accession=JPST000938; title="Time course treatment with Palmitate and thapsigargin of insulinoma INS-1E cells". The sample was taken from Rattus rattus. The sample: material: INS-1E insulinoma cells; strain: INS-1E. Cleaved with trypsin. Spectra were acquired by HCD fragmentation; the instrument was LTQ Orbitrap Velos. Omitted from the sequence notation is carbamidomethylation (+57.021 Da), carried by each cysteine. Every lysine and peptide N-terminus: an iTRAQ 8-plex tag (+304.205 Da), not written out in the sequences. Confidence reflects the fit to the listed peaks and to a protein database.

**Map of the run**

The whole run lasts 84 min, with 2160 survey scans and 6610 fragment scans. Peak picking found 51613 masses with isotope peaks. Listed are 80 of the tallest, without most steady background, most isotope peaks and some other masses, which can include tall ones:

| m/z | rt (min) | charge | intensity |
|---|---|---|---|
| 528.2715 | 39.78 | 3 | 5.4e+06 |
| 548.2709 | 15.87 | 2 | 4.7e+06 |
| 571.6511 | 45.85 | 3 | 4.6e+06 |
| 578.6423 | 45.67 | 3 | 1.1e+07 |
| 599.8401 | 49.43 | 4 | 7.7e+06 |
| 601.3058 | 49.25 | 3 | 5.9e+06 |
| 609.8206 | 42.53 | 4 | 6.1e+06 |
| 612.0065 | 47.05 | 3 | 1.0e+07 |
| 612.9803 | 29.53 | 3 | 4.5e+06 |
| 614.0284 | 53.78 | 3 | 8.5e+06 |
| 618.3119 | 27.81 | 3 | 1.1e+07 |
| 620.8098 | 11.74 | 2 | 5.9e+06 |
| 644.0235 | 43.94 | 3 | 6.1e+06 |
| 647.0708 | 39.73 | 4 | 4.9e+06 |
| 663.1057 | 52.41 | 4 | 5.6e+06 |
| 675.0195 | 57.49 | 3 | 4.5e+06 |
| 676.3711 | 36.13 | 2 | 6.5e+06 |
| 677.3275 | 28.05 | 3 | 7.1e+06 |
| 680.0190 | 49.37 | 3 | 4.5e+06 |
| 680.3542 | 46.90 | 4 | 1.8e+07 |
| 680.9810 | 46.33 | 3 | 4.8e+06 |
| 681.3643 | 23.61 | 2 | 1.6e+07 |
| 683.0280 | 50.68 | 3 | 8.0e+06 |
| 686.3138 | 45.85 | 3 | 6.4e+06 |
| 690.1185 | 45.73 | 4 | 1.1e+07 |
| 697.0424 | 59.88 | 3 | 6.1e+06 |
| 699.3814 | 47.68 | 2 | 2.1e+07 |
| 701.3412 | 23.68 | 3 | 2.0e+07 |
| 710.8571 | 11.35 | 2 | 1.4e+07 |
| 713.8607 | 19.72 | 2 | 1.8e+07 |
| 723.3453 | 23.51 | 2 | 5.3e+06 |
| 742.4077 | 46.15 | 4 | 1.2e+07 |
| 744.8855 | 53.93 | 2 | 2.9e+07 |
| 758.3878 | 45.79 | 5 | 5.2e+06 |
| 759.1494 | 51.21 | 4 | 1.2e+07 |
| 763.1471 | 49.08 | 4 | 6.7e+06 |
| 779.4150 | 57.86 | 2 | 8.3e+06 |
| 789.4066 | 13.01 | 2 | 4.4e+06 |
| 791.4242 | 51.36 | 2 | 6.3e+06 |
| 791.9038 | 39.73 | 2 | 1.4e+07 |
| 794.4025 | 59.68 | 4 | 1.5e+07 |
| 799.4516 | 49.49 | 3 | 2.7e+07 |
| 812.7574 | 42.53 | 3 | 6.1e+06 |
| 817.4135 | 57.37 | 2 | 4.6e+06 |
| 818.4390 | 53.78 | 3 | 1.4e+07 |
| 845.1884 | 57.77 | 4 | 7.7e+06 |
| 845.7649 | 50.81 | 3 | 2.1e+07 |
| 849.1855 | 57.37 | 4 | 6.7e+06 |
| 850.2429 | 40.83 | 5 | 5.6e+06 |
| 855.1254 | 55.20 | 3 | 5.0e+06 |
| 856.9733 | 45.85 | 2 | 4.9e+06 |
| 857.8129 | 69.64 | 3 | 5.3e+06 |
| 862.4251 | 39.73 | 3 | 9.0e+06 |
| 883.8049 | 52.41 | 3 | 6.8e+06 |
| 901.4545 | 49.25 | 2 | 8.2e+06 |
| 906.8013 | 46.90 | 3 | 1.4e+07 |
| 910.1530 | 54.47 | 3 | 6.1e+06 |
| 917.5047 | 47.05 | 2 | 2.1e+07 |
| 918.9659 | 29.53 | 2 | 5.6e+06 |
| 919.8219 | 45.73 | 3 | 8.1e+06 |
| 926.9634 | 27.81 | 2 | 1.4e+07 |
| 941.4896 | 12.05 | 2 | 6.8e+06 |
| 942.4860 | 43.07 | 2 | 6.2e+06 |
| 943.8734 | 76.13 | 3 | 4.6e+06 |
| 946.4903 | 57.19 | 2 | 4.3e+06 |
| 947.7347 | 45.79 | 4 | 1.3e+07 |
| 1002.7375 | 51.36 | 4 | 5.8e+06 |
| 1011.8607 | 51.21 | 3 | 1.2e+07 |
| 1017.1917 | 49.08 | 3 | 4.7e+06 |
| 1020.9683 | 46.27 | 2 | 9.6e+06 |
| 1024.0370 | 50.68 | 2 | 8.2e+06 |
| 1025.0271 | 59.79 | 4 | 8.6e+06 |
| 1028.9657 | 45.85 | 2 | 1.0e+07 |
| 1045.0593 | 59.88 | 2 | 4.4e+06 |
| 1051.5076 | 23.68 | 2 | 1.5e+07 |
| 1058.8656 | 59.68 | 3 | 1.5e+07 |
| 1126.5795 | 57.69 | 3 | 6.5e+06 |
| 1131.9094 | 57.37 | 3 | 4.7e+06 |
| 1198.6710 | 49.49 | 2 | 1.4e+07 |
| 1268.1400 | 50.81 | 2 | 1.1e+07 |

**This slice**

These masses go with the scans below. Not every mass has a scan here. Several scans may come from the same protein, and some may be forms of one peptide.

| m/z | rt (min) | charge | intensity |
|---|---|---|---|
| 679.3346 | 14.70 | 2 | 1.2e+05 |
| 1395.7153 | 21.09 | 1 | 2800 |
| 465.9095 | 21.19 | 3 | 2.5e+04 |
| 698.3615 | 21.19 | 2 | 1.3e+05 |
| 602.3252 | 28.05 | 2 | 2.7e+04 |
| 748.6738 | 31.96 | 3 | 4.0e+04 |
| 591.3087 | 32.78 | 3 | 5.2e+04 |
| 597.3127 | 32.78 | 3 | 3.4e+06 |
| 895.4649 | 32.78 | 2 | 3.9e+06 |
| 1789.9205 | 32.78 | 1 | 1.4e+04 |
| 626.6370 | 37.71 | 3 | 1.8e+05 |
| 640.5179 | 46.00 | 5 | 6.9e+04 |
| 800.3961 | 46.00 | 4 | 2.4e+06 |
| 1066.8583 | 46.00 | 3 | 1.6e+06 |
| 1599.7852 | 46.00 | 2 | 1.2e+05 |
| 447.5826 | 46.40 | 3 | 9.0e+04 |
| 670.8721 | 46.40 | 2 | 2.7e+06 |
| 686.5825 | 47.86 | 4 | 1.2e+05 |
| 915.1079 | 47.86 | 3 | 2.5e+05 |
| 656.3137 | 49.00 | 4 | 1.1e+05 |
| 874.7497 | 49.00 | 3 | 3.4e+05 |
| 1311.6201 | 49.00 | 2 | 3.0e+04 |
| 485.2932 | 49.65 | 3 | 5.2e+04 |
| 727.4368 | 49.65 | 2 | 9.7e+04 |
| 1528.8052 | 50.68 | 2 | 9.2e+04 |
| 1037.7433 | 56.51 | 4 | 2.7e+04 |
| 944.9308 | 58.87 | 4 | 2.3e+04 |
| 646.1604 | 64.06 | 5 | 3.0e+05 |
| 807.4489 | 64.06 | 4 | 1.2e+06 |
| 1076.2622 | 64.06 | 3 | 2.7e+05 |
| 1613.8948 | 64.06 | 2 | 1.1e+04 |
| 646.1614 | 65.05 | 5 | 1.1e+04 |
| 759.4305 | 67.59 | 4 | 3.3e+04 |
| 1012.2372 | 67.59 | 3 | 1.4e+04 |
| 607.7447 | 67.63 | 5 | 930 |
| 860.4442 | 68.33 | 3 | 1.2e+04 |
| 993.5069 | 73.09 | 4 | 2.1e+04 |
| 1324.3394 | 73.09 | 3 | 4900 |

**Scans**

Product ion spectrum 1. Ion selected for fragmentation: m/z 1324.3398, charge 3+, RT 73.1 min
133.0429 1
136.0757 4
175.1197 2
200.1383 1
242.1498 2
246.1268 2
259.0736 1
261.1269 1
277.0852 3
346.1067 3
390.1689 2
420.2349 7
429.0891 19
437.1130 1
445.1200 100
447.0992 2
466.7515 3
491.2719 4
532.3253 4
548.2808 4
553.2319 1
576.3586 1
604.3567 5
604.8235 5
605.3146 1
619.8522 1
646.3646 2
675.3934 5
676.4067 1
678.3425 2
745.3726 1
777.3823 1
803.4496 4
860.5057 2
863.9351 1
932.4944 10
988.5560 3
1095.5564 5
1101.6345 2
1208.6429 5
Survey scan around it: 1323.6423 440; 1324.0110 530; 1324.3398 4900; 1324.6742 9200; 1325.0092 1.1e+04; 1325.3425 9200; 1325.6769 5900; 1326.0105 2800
Peptide matches:
- DALAQEYLM[+15.9949]ECIIQVFPDEFHLQTLNPFLR (0.99)
From: Vacuolar protein sorting-associated protein 35 (Vps35, A0A8I6AI89, Rattus norvegicus)
Identified fragments: 133.0429 Imm-C(cam) | 136.0757 Imm-Y | 175.1197 y1+ | 390.1689 internal LM[+15.9949]E | 420.2349 b1+ | 437.1130 internal M[+15.9949]EC | 491.2719 b2+ | 532.3253 y4+ | 553.2319 internal EYLM[+15.9949] | 576.3586 a3+ | 604.3567 b3+ | 619.8522 y10++ | 646.3646 y5+ | 675.3934 b4+ | 676.4067 b4+ isotope | 803.4496 b5+ | 860.5057 y7+ | 863.9351 y14++ | 932.4944 b6+ | 988.5560 y8+ | 1095.5564 b7+ | 1101.6345 y9+ | 1208.6429 b8+

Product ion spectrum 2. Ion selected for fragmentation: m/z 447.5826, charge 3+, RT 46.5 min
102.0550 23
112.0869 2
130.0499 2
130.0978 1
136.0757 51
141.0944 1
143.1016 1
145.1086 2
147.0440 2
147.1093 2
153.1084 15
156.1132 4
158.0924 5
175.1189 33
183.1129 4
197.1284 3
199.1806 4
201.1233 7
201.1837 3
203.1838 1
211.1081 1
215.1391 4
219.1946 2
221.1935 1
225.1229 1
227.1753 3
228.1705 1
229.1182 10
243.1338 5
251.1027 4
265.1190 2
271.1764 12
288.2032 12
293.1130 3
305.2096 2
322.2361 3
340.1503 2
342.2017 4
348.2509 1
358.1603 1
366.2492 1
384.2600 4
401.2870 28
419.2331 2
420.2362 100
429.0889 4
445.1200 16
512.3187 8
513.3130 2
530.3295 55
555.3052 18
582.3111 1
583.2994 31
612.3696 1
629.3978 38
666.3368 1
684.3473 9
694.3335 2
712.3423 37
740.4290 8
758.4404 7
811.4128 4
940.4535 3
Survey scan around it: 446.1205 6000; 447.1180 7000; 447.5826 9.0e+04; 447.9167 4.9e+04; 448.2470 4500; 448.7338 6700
Peptide matches:
- DYEVELLR (0.99)
From: Nucleolar transcription factor 1 (Ubtf, P25977, Rattus norvegicus)
Identified fragments: 102.0550 Imm-E | 112.0869 Imm-R-NH3 | 136.0757 Imm-Y | 158.0924 y1-NH3+ | 175.1189 y1+ | 199.1806 internal LL-CO | 201.1233 internal EV-CO | 211.1081 internal EV-H2O | 215.1391 internal EL-CO | 225.1229 internal EL-H2O | 227.1753 internal LL | 229.1182 internal EV | 243.1338 internal EL | 265.1190 internal YE-CO | 271.1764 y2-NH3+ | 288.2032 y2+ | 293.1130 internal YE | 305.2096 whole tag | 340.1503 internal EVE-H2O | 342.2017 internal VEL | 358.1603 internal EVE | 384.2600 y3-NH3+ | 401.2870 y3+ | 420.2362 b1+ | 512.3187 y4-H2O+ | 513.3130 y4-H2O+ isotope | 530.3295 y4+ | 555.3052 a2+ | 583.2994 b2+ | 612.3696 y5-NH3+ | 629.3978 y5+ | 684.3473 a3+ | 694.3335 b3-H2O+ | 712.3423 b3+ | 740.4290 y6-H2O+ | 758.4404 y6+ | 811.4128 b4+ | 940.4535 b5+

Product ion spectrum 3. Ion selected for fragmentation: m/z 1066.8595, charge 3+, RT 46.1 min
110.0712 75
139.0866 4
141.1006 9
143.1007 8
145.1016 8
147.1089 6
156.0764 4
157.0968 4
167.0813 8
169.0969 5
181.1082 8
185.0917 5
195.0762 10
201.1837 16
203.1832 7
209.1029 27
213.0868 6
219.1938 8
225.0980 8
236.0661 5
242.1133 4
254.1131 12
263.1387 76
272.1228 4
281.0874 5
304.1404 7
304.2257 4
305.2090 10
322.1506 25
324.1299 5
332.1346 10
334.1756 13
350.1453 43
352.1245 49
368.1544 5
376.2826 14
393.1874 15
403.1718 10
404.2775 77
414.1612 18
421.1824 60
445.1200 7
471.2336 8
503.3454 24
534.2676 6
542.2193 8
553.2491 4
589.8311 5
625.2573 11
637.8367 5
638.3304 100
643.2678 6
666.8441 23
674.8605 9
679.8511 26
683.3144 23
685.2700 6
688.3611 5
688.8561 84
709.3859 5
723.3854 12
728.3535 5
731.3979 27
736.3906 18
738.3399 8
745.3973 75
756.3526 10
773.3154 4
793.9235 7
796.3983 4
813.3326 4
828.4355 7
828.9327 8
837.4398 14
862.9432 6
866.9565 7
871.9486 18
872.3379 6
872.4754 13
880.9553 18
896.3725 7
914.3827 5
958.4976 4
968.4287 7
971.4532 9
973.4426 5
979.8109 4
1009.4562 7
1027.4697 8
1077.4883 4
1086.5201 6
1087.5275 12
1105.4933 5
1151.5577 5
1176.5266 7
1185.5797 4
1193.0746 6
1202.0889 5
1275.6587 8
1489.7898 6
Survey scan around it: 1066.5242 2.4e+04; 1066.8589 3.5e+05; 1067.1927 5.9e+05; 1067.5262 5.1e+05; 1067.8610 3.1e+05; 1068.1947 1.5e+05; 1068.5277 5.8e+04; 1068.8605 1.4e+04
Peptide matches:
- VVGGRENGSDTLPSSPGSGDQTLPDHAPF (0.99)
From: Tumor protein D54 (Tpd52l2, Q6PCT3, Rattus norvegicus)
Identified fragments: 110.0712 Imm-H | 141.1006 internal AP-CO | 157.0968 internal VG | 167.0813 internal PS-H2O | 169.0969 internal AP | 181.1082 internal HA-CO | 185.0917 internal PS | 209.1029 internal HA | 213.0868 internal PD | 242.1133 internal SPG | 254.1131 internal PSS-H2O | 263.1387 y2+ | 272.1228 internal PSS | 305.2090 whole tag | 324.1299 internal DHA | 334.1756 y3+ | 350.1453 internal PDH | 376.2826 a1+ | 404.2775 b1+ | 414.1612 internal PGSGD | 421.1824 internal PDHA | 471.2336 y4+ | 503.3454 b2+ | 542.2193 internal PGSGDQ | 638.3304 b10++ | 679.8511 b11-H2O++ | 683.3144 y6+ | 688.8561 b11++ | 736.3906 b12-H2O++ | 745.3973 b12++ | 793.9235 b13++ | 796.3983 y7+ | 828.4355 b14-H2O++ | 828.9327 b14-NH3++ | 837.4398 b14++ | 871.9486 b15-H2O++ | 880.9553 b15++ | 1087.5275 b20++ | 1151.5577 b21++ | 1193.0746 b22-H2O++ | 1202.0889 b22++ | 1275.6587 b10+ | 1489.7898 b12+

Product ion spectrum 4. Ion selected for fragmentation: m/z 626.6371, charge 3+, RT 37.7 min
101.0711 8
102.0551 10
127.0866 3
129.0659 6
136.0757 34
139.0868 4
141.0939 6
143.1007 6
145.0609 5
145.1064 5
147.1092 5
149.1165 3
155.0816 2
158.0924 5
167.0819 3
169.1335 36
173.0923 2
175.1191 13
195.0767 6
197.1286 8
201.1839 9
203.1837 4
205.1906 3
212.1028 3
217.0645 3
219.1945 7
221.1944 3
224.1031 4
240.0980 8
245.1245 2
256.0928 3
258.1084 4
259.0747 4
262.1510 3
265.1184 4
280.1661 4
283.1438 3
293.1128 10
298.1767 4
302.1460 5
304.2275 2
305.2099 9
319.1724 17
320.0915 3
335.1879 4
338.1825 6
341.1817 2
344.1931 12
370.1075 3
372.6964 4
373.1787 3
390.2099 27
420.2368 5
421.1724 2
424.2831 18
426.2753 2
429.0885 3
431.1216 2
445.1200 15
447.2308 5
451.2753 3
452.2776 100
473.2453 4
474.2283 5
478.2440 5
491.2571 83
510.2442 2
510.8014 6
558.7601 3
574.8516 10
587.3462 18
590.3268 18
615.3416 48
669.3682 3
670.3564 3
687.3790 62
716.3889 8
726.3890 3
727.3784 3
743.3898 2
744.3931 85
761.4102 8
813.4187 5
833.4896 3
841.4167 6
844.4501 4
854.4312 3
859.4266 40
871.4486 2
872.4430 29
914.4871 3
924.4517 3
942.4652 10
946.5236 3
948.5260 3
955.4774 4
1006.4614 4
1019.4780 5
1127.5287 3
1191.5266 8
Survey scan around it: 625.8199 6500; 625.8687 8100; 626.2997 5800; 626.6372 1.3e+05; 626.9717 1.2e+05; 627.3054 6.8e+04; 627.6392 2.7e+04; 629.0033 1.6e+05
Peptide matches: unassigned

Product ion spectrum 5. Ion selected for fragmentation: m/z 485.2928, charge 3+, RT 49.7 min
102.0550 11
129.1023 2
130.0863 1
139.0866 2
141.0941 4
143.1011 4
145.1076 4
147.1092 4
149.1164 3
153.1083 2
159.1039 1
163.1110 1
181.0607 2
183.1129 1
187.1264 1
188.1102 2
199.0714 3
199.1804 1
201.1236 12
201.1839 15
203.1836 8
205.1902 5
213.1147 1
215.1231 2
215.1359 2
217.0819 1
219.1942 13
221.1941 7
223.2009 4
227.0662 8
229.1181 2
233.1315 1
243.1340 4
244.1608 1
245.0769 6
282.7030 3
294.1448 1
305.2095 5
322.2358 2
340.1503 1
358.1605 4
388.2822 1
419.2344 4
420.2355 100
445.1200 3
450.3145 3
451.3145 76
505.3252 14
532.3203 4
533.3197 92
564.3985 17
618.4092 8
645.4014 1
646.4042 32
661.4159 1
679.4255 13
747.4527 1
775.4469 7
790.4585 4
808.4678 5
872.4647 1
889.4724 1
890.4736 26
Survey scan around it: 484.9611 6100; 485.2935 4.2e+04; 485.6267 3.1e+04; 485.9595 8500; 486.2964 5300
Peptide matches:
- DLLEDLK (0.95)
- DLIEDLK (0.05)
From: Annexin A4 (Anxa4, P55260, Rattus norvegicus)
Identified fragments under the best match: 102.0550 Imm-E | 201.1236 internal DL-CO | 215.1359 internal LE-CO | 217.0819 internal ED-CO | 227.0662 internal ED-H2O | 229.1181 internal DL | 243.1340 internal LE | 245.0769 internal ED | 282.7030 y2++ | 305.2095 whole tag | 340.1503 internal LED-H2O | 358.1605 internal LED | 420.2355 b1+ | 451.3145 y1+ | 505.3252 a2+ | 533.3197 b2+ | 564.3985 y2+ | 618.4092 a3+ | 646.4042 b3+ | 661.4159 y3-H2O+ | 679.4255 y3+ | 747.4527 a4+ | 775.4469 b4+ | 790.4585 y4-H2O+ | 808.4678 y4+ | 872.4647 b5-H2O+ | 890.4736 b5+

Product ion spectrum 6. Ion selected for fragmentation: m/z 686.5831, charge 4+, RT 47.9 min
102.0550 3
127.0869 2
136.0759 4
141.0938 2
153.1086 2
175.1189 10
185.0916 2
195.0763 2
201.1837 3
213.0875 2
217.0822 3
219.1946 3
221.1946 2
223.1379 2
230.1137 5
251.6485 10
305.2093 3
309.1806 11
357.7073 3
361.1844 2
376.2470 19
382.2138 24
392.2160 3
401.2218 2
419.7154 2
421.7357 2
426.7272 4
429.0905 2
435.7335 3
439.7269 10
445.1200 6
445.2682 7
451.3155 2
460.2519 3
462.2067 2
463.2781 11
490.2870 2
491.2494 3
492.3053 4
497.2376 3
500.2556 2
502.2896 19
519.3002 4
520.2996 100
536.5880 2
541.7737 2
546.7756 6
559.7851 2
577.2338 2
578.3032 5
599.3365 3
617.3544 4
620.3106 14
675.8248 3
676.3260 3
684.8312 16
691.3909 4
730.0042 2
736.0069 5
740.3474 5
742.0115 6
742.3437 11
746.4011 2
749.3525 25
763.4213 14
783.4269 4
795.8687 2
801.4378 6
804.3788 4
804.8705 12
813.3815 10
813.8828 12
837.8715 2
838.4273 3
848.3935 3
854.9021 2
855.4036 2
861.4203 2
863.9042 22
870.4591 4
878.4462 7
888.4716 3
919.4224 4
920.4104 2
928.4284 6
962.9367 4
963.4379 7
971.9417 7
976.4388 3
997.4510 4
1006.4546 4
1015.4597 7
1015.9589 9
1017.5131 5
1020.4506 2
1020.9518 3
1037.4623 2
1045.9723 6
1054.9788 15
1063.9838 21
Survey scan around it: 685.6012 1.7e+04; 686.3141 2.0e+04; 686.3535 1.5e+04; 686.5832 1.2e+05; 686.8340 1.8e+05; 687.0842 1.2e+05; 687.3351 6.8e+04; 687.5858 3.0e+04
Peptide matches:
- ASGPPSSETQEEFVDDFRVGER (0.99)
From: CAP-Gly domain-containing linker protein 1 (Clip1, Q9JK25, Rattus norvegicus)
Identified fragments: 102.0550 Imm-E | 175.1189 y1+ | 185.0916 internal PS | 217.0822 internal SE | 230.1137 internal TQ | 305.2093 whole tag | 361.1844 y3+ | 376.2470 b1+ | 382.2138 y6++ | 439.7269 y7++ | 445.2682 b2-H2O+ | 460.2519 y4+ | 463.2781 b2+ | 492.3053 a3+ | 497.2376 y8++ | 502.2896 b3-H2O+ | 520.2996 b3+ | 546.7756 y9++ | 617.3544 b4+ | 620.3106 y10++ | 675.8248 y11-H2O++ | 676.3260 y11-H2O++ isotope | 684.8312 y11++ | 740.3474 y12-H2O++ | 742.0115 y19+++ | 742.3437 y19+++ isotope | 746.4011 y6-NH3+ | 749.3525 y12++ | 763.4213 y6+ | 783.4269 b6-H2O+ | 801.4378 b6+ | 804.3788 y13-H2O++ | 804.8705 y13-NH3++ | 813.3815 y13++ | 813.8828 y13++ isotope | 854.9021 y14-H2O++ | 855.4036 y14-H2O++ isotope | 861.4203 y7-NH3+ | 863.9042 y14++ | 870.4591 b7-H2O+ | 878.4462 y7+ | 888.4716 b7+ | 919.4224 y15-H2O++ | 928.4284 y15++ | 962.9367 y16-H2O++ | 963.4379 y16-NH3++ | 971.9417 y16++ | 976.4388 y8-NH3+ | 1006.4546 y17-H2O++ | 1015.4597 y17++ | 1015.9589 y17++ isotope | 1017.5131 b8+ | 1054.9788 y18-H2O++ | 1063.9838 y18++

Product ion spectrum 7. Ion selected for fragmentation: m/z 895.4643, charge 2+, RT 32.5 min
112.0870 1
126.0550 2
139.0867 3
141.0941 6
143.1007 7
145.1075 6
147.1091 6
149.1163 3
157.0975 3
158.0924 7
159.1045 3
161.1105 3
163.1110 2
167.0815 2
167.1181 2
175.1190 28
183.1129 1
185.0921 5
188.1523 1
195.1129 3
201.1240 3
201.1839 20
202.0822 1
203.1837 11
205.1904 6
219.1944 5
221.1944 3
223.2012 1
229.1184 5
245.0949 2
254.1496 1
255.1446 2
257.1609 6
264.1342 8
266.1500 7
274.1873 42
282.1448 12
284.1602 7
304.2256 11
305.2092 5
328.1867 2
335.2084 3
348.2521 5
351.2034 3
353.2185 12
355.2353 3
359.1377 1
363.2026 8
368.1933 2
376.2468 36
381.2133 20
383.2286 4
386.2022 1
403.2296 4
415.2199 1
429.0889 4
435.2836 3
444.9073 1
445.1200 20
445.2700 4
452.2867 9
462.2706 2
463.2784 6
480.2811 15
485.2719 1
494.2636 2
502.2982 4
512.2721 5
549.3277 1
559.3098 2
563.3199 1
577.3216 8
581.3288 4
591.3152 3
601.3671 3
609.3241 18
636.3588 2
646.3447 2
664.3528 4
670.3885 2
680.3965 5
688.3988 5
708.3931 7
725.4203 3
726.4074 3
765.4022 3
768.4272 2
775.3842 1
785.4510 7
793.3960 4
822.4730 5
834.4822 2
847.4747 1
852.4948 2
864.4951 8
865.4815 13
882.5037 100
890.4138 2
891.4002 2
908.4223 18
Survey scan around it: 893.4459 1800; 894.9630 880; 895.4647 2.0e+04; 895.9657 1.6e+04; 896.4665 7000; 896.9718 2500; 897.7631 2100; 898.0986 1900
Peptide matches:
- ASNSEDPPSVVEVR (0.99)
From: Dipeptidyl peptidase 2 (Dpp7, Q9EPB1, Rattus norvegicus)
Identified fragments: 112.0870 Imm-R-NH3 | 157.0975 internal PS-CO | 158.0924 y1-NH3+ | 167.0815 internal PS-H2O | 167.1181 internal PP-CO | 175.1190 y1+ | 185.0921 internal PS | 195.1129 internal PP | 201.1240 internal VE-CO | 202.0822 internal SN | 229.1184 internal VE | 257.1609 y2-NH3+ | 264.1342 internal PPS-H2O | 266.1500 internal PSV-H2O | 274.1873 y2+ | 282.1448 internal PPS | 284.1602 internal PSV | 305.2092 whole tag | 328.1867 internal VVE | 348.2521 a1+ | 376.2468 b1+ | 381.2133 internal PPSV | 383.2286 internal PSVV | 386.2022 y3-NH3+ | 403.2296 y3+ | 415.2199 internal SVVE | 435.2836 a2+ | 445.2700 b2-H2O+ | 463.2784 b2+ | 480.2811 internal PPSVV | 485.2719 y4-NH3+ | 502.2982 y4+ | 512.2721 internal PSVVE | 549.3277 a3+ | 559.3098 b3-H2O+ | 577.3216 b3+ | 601.3671 y5+ | 609.3241 internal PPSVVE | 636.3588 a4+ | 646.3447 b4-H2O+ | 664.3528 b4+ | 670.3885 y6-H2O+ | 688.3988 y6+ | 765.4022 a5+ | 768.4272 y7-NH3+ | 775.3842 b5-H2O+ | 785.4510 y7+ | 793.3960 b5+ | 864.4951 y8-H2O+ | 865.4815 y8-NH3+ | 882.5037 y8+ | 890.4138 b6-H2O+ | 891.4002 b6-NH3+ | 908.4223 b6+

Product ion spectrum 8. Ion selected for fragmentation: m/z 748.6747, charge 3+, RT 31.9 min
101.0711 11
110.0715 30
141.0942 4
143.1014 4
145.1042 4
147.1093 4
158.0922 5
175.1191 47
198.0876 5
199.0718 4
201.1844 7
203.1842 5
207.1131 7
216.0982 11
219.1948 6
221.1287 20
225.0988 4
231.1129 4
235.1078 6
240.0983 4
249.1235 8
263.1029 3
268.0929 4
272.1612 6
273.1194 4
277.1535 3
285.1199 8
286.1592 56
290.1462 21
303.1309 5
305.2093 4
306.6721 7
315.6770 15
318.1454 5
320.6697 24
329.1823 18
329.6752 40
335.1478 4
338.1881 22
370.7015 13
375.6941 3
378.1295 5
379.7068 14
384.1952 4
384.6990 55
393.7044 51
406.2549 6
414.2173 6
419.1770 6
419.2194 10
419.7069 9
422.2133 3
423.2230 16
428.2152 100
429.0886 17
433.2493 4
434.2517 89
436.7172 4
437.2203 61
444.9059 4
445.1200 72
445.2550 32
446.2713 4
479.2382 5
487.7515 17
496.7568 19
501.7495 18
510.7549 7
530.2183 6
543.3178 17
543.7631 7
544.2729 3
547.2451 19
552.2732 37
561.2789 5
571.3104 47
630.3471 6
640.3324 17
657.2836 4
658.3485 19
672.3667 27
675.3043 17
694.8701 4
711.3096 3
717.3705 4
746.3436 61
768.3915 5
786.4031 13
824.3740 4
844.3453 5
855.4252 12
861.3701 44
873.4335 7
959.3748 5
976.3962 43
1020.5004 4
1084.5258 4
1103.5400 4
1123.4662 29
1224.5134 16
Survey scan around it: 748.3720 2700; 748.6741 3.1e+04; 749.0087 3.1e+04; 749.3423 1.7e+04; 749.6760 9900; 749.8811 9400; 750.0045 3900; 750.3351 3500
Peptide matches:
- EHSQSFTFDDAQQEDR (0.99)
From: Chaperone Ric-8A (Ric8a, Q80ZG1, Rattus norvegicus)
Identified fragments: 101.0711 Imm-Q | 110.0715 Imm-H | 158.0922 y1-NH3+ | 175.1191 y1+ | 198.0876 internal SQ-H2O | 207.1131 internal SF-CO | 216.0982 internal SQ | 221.1287 internal FT-CO | 225.0988 internal HS | 231.1129 internal FT-H2O | 235.1078 internal SF | 249.1235 internal FT | 263.1029 internal FD | 273.1194 y2-NH3+ | 277.1535 b2-H2O++ | 285.1199 internal SQS-H2O | 286.1592 b2++ | 290.1462 y2+ | 303.1309 internal SQS | 305.2093 whole tag | 320.6697 b3-H2O++ | 329.6752 b3++ | 378.1295 internal FDD | 384.6990 b4-H2O++ | 393.7044 b4++ | 406.2549 a1+ | 428.2152 b5-H2O++ | 434.2517 b1+ | 437.2203 b5++ | 501.7495 b6-H2O++ | 510.7549 b6++ | 530.2183 y4-NH3+ | 543.3178 a2+ | 547.2451 y4+ | 552.2732 b7-H2O++ | 561.2789 b7++ | 571.3104 b2+ | 630.3471 a3+ | 640.3324 b3-H2O+ | 657.2836 y5-H2O+ | 658.3485 b3+ | 675.3043 y5+ | 746.3436 y6+ | 768.3915 b4-H2O+ | 786.4031 b4+ | 844.3453 y7-NH3+ | 855.4252 b5-H2O+ | 861.3701 y7+ | 873.4335 b5+ | 959.3748 y8-NH3+ | 976.3962 y8+ | 1020.5004 b6+ | 1103.5400 b7-H2O+ | 1123.4662 y9+ | 1224.5134 y10+

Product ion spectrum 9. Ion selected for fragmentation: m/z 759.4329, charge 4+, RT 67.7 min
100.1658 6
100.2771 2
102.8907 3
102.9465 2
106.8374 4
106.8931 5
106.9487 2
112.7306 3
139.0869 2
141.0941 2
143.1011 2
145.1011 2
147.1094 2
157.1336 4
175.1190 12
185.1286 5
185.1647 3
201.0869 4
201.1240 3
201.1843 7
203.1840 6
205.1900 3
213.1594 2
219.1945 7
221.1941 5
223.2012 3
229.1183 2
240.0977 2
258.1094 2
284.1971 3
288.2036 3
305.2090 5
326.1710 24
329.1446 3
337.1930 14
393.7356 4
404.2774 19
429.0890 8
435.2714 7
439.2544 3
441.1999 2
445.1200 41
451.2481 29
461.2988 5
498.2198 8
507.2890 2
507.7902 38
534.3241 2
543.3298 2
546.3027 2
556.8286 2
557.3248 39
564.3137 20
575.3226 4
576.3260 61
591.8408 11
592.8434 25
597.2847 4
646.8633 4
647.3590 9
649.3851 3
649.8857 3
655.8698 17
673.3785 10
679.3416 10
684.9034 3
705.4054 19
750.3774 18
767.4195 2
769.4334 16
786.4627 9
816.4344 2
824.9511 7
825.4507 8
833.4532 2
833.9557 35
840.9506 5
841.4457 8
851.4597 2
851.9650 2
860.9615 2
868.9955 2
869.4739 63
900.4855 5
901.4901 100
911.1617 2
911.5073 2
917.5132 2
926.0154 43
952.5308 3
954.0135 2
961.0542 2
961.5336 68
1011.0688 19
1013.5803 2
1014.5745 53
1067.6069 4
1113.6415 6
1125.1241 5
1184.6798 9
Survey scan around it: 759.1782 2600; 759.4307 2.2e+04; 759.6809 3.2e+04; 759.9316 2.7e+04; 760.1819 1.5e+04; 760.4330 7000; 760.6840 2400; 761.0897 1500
Peptide matches:
- VGDPLDLVALAEQVQKADEFIR (0.99)
From: Similar to human chromosome 1 open reading frame 50 (C5h1orf50, D4A7G9, Rattus norvegicus)
Identified fragments: 157.1336 internal AL-CO | 175.1190 y1+ | 185.1286 internal AL | 185.1647 internal LV-CO | 201.0869 internal AE | 201.1240 internal LD-CO | 213.1594 internal LV | 229.1183 internal LD | 240.0977 internal EQ-H2O | 258.1094 internal EQ | 284.1971 internal LVA | 288.2036 y2+ | 305.2090 whole tag | 326.1710 internal DPL | 329.1446 internal AEQ | 404.2774 b1+ | 435.2714 y3+ | 439.2544 internal PLDL | 441.1999 internal DPLD | 461.2988 b2+ | 546.3027 y4-H2O+ | 564.3137 y4+ | 576.3260 b3+ | 591.8408 y7++ | 646.8633 y8-H2O++ | 647.3590 y8-NH3++ | 655.8698 y8++ | 673.3785 b4+ | 679.3416 y5+ | 705.4054 y9++ | 750.3774 y6+ | 769.4334 y10++ | 786.4627 b5+ | 824.9511 y11-H2O++ | 825.4507 y11-H2O++ isotope | 833.9557 y11++ | 860.9615 y12-NH3++ | 869.4739 y12++ | 901.4901 b6+ | 926.0154 y13++ | 952.5308 y14-H2O++ | 961.5336 y14++ | 1011.0688 y15++ | 1014.5745 b7+ | 1067.6069 y16++ | 1113.6415 b8+ | 1125.1241 y17++ | 1184.6798 b9+

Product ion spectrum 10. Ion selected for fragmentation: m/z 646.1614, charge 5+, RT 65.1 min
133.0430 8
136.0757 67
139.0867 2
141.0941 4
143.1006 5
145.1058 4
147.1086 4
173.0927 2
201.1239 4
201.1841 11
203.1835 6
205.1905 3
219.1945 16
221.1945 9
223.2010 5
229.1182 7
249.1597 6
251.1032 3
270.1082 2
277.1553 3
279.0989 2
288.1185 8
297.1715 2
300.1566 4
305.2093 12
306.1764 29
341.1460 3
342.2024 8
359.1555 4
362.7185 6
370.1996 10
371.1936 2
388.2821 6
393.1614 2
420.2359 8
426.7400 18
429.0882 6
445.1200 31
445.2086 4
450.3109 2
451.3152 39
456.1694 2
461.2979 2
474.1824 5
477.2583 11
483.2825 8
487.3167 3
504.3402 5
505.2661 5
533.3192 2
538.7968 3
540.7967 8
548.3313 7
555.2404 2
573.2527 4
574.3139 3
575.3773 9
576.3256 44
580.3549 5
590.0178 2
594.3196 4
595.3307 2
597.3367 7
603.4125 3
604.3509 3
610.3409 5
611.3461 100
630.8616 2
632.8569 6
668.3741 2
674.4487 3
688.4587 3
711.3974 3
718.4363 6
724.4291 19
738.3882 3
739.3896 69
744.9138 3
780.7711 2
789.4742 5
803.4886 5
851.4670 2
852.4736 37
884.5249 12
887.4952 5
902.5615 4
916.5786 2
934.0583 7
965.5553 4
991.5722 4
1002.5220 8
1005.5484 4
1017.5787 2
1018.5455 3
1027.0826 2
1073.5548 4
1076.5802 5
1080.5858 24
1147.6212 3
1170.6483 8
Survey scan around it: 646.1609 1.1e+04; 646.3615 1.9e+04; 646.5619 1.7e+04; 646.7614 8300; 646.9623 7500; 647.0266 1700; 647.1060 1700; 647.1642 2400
Peptide matches:
- DGVYILDLAAKVDATADYICK (0.99)
From: ATP-citrate synthase (Acly, P16638, Rattus norvegicus)
Identified fragments: 133.0430 Imm-C(cam) | 136.0757 Imm-Y | 173.0927 internal AT | 201.1239 internal LD-CO | 229.1182 internal LD | 249.1597 internal YI-CO | 251.1032 internal DY-CO | 270.1082 internal DAT-H2O | 277.1553 internal YI | 279.0989 internal DY | 288.1185 internal DAT | 300.1566 internal DLA | 305.2093 whole tag | 306.1764 y2++ | 342.2024 internal ILD | 359.1555 internal DATA | 362.7185 y3++ | 371.1936 internal DLAA | 420.2359 b1+ | 451.3152 y1+ | 477.2583 b2+ | 504.3402 internal AK | 505.2661 internal YILD | 548.3313 a3+ | 575.3773 internal AAK | 576.3256 b3+ | 594.3196 y2-NH3+ | 595.3307 y2-NH3+ isotope | 603.4125 internal AKV | 611.3461 y2+ | 674.4487 internal AAKV | 688.4587 internal LAAK | 711.3974 a4+ | 718.4363 internal AKVD | 724.4291 y3+ | 739.3896 b4+ | 852.4736 b5+ | 884.5249 b11++ | 887.4952 y4+ | 934.0583 b12++ | 965.5553 b6+ | 991.5722 b13++ | 1002.5220 y5+ | 1027.0826 b14++ | 1073.5548 y6+ | 1080.5858 b7+ | 1170.6483 b17++

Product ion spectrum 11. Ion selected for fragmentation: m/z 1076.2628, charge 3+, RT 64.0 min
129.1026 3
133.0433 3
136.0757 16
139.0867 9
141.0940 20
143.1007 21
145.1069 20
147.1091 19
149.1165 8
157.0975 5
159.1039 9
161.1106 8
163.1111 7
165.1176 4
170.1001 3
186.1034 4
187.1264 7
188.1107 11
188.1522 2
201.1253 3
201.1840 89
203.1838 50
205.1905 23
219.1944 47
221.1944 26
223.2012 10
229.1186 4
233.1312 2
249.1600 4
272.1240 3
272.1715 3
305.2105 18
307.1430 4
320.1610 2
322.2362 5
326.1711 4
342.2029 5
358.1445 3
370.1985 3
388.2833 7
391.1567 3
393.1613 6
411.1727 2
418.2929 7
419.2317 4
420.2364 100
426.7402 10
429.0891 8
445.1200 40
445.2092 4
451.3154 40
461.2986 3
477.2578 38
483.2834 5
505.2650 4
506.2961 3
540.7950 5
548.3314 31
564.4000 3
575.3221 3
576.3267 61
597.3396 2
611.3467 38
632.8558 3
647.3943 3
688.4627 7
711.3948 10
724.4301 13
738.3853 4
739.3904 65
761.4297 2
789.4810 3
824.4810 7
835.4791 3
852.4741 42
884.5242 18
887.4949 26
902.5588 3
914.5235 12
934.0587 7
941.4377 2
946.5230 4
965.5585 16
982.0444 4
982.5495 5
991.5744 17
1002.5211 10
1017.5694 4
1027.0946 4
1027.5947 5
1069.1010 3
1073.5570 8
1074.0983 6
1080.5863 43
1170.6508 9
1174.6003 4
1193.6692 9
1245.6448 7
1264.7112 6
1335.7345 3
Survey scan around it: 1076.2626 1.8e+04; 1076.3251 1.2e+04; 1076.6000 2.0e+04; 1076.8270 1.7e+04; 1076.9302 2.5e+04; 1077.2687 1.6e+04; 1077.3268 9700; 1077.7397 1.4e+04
The same neutral mass as scan 10, in a different charge state. Shared peaks include that scan's b14++, b17++, y1+, y2+, y3+, y4+, y5+ and y6+.
Peptide matches:
- DGVYILDLAAKVDATADYICK (0.99)
From: ATP-citrate synthase (Acly, P16638, Rattus norvegicus)
Identified fragments: 129.1026 internal GV-CO | 133.0433 Imm-C(cam) | 136.0757 Imm-Y | 157.0975 internal GV | 201.1253 internal LD-CO | 229.1186 internal LD | 305.2105 whole tag | 320.1610 internal GVY | 342.2029 internal ILD | 420.2364 b1+ | 451.3154 y1+ | 477.2578 b2+ | 505.2650 internal YILD | 548.3314 a3+ | 576.3267 b3+ | 611.3467 y2+ | 647.3943 internal KVD | 688.4627 internal LAAK | 711.3948 a4+ | 724.4301 y3+ | 739.3904 b4+ | 824.4810 a5+ | 852.4741 b5+ | 884.5242 b11++ | 887.4949 y4+ | 934.0587 b12++ | 946.5230 y11++ | 965.5585 b6+ | 982.0444 y12++ | 982.5495 y12++ isotope | 991.5744 b13++ | 1002.5211 y5+ | 1017.5694 y13++ | 1027.0946 b14++ | 1027.5947 b14++ isotope | 1069.1010 b15-NH3++ | 1073.5570 y6+ | 1074.0983 y14++ | 1080.5863 b7+ | 1170.6508 b17++ | 1174.6003 y7+ | 1193.6692 b8+ | 1245.6448 y8+ | 1264.7112 b9+ | 1335.7345 b10+

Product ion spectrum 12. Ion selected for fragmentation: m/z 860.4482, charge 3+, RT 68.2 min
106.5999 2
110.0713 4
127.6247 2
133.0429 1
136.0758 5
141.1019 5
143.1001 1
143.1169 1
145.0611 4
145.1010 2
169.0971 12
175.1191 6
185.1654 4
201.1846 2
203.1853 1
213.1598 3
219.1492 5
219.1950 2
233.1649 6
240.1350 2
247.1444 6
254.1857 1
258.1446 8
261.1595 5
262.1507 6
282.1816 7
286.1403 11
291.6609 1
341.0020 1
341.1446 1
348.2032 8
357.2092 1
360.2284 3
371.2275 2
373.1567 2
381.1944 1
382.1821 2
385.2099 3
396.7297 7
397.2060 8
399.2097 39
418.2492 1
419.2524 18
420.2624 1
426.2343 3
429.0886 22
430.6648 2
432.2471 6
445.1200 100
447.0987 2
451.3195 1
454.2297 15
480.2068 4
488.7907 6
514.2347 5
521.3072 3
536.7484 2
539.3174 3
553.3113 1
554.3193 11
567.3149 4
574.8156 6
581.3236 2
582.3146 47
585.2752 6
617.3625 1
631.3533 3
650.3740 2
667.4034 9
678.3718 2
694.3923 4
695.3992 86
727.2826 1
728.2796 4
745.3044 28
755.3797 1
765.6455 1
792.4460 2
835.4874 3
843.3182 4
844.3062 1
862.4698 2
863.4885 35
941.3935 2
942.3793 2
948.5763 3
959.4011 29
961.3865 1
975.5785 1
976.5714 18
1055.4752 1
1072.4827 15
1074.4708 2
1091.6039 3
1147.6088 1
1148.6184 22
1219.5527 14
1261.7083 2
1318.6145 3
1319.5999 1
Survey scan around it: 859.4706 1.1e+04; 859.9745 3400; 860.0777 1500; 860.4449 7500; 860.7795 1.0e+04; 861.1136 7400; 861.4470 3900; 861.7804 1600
Peptide matches: none found

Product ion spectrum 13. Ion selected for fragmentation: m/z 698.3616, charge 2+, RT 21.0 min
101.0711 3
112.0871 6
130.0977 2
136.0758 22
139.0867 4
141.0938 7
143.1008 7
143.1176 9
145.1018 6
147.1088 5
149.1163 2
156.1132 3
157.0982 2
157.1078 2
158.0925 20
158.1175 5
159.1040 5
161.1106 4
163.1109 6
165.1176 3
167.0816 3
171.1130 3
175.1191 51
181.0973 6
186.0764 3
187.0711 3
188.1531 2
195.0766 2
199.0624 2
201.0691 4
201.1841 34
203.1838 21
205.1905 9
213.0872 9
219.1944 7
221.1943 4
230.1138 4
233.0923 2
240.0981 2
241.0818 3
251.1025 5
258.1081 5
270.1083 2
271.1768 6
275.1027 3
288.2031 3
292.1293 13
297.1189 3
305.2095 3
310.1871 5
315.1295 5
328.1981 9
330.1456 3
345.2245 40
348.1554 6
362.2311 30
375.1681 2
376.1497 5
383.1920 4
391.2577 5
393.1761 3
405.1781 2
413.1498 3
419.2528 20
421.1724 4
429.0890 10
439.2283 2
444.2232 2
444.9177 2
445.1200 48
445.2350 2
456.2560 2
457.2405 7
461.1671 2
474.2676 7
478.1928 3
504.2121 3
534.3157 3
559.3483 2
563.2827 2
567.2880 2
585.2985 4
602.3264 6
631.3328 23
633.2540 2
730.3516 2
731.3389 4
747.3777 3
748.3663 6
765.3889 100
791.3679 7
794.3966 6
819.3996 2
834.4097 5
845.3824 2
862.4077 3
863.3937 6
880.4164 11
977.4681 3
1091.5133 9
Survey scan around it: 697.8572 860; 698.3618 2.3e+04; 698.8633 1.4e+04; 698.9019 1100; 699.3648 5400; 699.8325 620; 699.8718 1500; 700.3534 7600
Peptide matches:
- GGPN[+0.9840]YQEGLR (0.99)
From: ATP-citrate synthase (Acly, P16638, Rattus norvegicus)
Identified fragments: 101.0711 Imm-Q | 112.0871 Imm-R-NH3 | 136.0758 Imm-Y | 143.1176 internal GL-CO | 157.1078 y1-H2O+ | 158.0925 y1-NH3+ | 171.1130 internal GL | 175.1191 y1+ | 187.0711 internal EG | 213.0872 internal PN[+0.9840] | 230.1138 internal QE-CO | 240.0981 internal QE-H2O | 258.1081 internal QE | 270.1083 internal GPN[+0.9840] | 271.1768 y2-NH3+ | 288.2031 y2+ | 292.1293 internal YQ | 297.1189 internal QEG-H2O | 305.2095 whole tag | 315.1295 internal QEG | 328.1981 y3-NH3+ | 345.2245 y3+ | 362.2311 b1+ | 376.1497 internal PN[+0.9840]Y | 391.2577 a2+ | 419.2528 b2+ | 421.1724 internal YQE | 456.2560 y4-H2O+ | 457.2405 y4-NH3+ | 474.2676 y4+ | 478.1928 internal YQEG | 504.2121 internal PN[+0.9840]YQ | 585.2985 y5-NH3+ | 602.3264 y5+ | 631.3328 b4+ | 633.2540 internal PN[+0.9840]YQE | 747.3777 y6-H2O+ | 748.3663 y6-NH3+ | 765.3889 y6+ | 794.3966 b5+ | 862.4077 y7-H2O+ | 863.3937 y7-NH3+ | 880.4164 y7+ | 977.4681 y8+

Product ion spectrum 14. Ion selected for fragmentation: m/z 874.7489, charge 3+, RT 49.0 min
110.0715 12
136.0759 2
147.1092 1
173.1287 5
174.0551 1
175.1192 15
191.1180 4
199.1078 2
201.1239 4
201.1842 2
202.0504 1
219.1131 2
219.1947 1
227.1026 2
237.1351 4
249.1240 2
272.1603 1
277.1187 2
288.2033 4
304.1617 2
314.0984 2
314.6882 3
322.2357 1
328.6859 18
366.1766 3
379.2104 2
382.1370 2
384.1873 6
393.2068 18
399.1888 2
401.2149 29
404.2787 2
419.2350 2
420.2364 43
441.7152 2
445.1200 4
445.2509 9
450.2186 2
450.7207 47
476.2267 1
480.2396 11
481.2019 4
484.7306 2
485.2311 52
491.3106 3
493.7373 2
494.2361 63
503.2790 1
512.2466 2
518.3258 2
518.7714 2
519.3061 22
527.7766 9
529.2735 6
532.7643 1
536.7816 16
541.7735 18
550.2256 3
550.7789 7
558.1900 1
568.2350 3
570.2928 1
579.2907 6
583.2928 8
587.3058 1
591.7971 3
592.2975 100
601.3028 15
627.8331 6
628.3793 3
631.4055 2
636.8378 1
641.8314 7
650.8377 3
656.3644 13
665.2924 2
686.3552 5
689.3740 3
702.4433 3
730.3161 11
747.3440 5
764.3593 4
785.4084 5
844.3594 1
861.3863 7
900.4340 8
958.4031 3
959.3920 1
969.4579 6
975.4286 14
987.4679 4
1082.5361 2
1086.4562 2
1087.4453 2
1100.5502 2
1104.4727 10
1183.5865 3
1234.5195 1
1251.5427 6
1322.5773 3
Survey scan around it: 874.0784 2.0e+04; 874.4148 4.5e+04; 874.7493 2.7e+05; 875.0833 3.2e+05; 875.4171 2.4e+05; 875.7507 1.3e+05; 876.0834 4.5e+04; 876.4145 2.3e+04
Peptide matches:
- DVHEDSITVAFENNW[+31.9898]QPER (0.90)
From: Fragile X messenger ribonucleoprotein 1 (Fmr1, Q80WE1, Rattus norvegicus)
Identified fragments: 110.0715 Imm-H | 173.1287 internal SI-CO | 175.1192 y1+ | 191.1180 internal AF-CO | 199.1078 internal PE-CO | 201.1239 internal SI | 219.1131 internal AF | 227.1026 internal PE | 237.1351 internal VH | 249.1240 internal FE-CO | 272.1603 internal TVA | 277.1187 internal FE | 304.1617 y2+ | 328.6859 b3++ | 366.1766 internal VHE | 382.1370 internal HED | 384.1873 y3-NH3+ | 393.2068 b4++ | 401.2149 y3+ | 419.2350 internal TVAF | 420.2364 b1+ | 441.7152 b5-H2O++ | 450.7207 b5++ | 481.2019 internal VHED | 485.2311 b6-H2O++ | 491.3106 a2+ | 494.2361 b6++ | 512.2466 y4-NH3+ | 519.3061 b2+ | 529.2735 y4+ | 541.7735 b7-H2O++ | 550.7789 b7++ | 592.2975 b8-H2O++ | 601.3028 b8++ | 628.3793 a3+ | 641.8314 b9-H2O++ | 650.8377 b9++ | 656.3644 b3+ | 686.3552 b10++ | 730.3161 y5-NH3+ | 747.3440 y5+ | 785.4084 b4+ | 844.3594 y6-NH3+ | 861.3863 y6+ | 900.4340 b5+ | 958.4031 y7-NH3+ | 959.3920 y7-NH3+ isotope | 969.4579 b6-H2O+ | 975.4286 y7+ | 987.4679 b6+ | 1082.5361 b7-H2O+ | 1086.4562 y8-H2O+ | 1087.4453 y8-NH3+ | 1100.5502 b7+ | 1104.4727 y8+ | 1183.5865 b8-H2O+ | 1234.5195 y9-NH3+ | 1251.5427 y9+ | 1322.5773 y10+

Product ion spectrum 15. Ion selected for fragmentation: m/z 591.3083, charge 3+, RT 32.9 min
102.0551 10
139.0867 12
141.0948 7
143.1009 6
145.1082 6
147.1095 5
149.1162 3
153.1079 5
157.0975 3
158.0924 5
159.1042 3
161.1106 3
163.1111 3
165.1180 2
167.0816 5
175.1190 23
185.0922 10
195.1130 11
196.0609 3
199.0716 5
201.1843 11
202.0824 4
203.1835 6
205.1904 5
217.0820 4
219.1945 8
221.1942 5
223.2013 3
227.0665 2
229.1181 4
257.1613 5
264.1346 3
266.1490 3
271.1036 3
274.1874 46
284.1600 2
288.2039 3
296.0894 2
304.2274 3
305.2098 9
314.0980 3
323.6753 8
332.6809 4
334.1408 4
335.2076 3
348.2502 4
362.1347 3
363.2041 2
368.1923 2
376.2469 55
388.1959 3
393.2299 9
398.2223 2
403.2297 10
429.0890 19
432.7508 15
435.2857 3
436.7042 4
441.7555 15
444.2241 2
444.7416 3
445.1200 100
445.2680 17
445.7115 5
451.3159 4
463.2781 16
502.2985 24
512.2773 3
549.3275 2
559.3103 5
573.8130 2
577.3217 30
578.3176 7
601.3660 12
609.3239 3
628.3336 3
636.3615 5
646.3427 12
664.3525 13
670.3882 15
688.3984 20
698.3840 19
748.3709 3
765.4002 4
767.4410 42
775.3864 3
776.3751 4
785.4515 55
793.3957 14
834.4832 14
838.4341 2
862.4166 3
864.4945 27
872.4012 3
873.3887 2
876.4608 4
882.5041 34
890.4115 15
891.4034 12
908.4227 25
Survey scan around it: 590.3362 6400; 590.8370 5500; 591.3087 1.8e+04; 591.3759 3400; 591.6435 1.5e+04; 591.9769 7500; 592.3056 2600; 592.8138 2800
Peptide matches: no confident match

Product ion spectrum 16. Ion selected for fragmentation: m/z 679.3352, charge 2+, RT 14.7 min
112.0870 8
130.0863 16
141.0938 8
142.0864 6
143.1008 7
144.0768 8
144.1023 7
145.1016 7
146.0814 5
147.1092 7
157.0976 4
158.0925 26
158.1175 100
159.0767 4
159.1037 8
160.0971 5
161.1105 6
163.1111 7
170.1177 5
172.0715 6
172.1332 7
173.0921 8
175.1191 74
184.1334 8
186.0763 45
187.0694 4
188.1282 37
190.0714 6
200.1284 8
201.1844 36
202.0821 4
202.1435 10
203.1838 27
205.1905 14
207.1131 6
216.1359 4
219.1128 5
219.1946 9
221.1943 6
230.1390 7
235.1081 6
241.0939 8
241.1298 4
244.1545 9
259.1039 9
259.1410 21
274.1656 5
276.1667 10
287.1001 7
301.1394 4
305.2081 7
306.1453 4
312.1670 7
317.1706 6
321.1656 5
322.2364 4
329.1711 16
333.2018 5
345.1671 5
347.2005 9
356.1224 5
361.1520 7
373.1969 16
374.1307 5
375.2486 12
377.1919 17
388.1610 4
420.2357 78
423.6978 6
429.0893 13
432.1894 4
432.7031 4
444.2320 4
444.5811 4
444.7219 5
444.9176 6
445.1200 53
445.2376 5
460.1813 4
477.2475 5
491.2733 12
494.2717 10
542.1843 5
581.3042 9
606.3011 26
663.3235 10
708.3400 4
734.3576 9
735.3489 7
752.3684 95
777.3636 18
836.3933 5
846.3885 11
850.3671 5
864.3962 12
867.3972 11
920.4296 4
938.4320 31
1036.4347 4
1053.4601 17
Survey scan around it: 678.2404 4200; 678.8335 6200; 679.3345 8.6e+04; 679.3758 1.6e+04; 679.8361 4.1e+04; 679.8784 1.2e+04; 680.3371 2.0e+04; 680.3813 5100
Peptide matches: not identified

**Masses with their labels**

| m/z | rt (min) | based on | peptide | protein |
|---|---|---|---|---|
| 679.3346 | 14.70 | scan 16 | unlabelled | - |
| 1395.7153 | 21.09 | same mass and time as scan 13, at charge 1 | GGPN[+0.9840]YQEGLR | Acly |
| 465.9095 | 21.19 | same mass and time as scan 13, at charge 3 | GGPN[+0.9840]YQEGLR | Acly |
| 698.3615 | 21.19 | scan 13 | GGPN[+0.9840]YQEGLR | Acly |
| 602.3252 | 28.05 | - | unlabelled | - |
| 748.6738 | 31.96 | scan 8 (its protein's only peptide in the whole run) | EHSQSFTFDDAQQEDR | Ric8a (rests on one peptide) |
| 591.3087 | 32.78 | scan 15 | unlabelled | - |
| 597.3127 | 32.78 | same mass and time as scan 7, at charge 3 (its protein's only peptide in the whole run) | ASNSEDPPSVVEVR | Dpp7 (rests on one peptide) |
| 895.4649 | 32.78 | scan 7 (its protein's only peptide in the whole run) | ASNSEDPPSVVEVR | Dpp7 (rests on one peptide) |
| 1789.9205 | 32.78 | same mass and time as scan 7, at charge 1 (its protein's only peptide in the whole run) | ASNSEDPPSVVEVR | Dpp7 (rests on one peptide) |
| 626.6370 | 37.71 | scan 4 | unlabelled | - |
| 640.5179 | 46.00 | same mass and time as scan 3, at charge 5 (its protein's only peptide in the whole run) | VVGGRENGSDTLPSSPGSGDQTLPDHAPF | Tpd52l2 (rests on one peptide) |
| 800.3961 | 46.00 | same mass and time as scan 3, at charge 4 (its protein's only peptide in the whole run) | VVGGRENGSDTLPSSPGSGDQTLPDHAPF | Tpd52l2 (rests on one peptide) |
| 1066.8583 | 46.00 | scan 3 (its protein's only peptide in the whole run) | VVGGRENGSDTLPSSPGSGDQTLPDHAPF | Tpd52l2 (rests on one peptide) |
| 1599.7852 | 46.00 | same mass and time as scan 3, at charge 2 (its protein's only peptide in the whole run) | VVGGRENGSDTLPSSPGSGDQTLPDHAPF | Tpd52l2 (rests on one peptide) |
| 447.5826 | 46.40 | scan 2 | DYEVELLR | Ubtf |
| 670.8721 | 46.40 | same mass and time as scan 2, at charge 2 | DYEVELLR | Ubtf |
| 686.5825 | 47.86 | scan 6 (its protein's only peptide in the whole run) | ASGPPSSETQEEFVDDFRVGER | Clip1 (rests on one peptide) |
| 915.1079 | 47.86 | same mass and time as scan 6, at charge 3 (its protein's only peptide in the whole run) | ASGPPSSETQEEFVDDFRVGER | Clip1 (rests on one peptide) |
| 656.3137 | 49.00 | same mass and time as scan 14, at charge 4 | DVHEDSITVAFENNW[+31.9898]QPER | Fmr1 |
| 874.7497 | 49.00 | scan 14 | DVHEDSITVAFENNW[+31.9898]QPER | Fmr1 |
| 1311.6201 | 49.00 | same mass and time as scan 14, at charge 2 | DVHEDSITVAFENNW[+31.9898]QPER | Fmr1 |
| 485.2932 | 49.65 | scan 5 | DLLEDLK | Anxa4 |
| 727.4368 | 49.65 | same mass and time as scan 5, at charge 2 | DLLEDLK | Anxa4 |
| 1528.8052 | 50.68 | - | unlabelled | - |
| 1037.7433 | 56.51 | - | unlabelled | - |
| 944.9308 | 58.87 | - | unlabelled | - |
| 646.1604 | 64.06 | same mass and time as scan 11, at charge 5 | DGVYILDLAAKVDATADYICK | Acly |
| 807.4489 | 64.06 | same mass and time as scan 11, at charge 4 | DGVYILDLAAKVDATADYICK | Acly |
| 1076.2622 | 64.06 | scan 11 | DGVYILDLAAKVDATADYICK | Acly |
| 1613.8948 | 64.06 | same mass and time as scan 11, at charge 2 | DGVYILDLAAKVDATADYICK | Acly |
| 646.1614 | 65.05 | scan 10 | DGVYILDLAAKVDATADYICK | Acly |
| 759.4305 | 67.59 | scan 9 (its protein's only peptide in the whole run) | VGDPLDLVALAEQVQKADEFIR | C5h1orf50 (rests on one peptide) |
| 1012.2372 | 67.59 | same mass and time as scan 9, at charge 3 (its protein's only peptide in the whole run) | VGDPLDLVALAEQVQKADEFIR | C5h1orf50 (rests on one peptide) |
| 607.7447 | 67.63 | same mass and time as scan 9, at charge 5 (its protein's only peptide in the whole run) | VGDPLDLVALAEQVQKADEFIR | C5h1orf50 (rests on one peptide) |
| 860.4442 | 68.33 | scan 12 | unlabelled | - |
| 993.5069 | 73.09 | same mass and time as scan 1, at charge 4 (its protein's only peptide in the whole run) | DALAQEYLM[+15.9949]ECIIQVFPDEFHLQTLNPFLR | Vps35 (rests on one peptide) |
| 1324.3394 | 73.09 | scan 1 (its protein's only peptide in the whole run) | DALAQEYLM[+15.9949]ECIIQVFPDEFHLQTLNPFLR | Vps35 (rests on one peptide) |

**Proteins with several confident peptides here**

- Scans 10, 11 and 13: 2 peptides of ATP-citrate synthase (Acly, P16638, Rattus norvegicus). These scans cover residues 210-230 and 380-389 of its 1100 residues.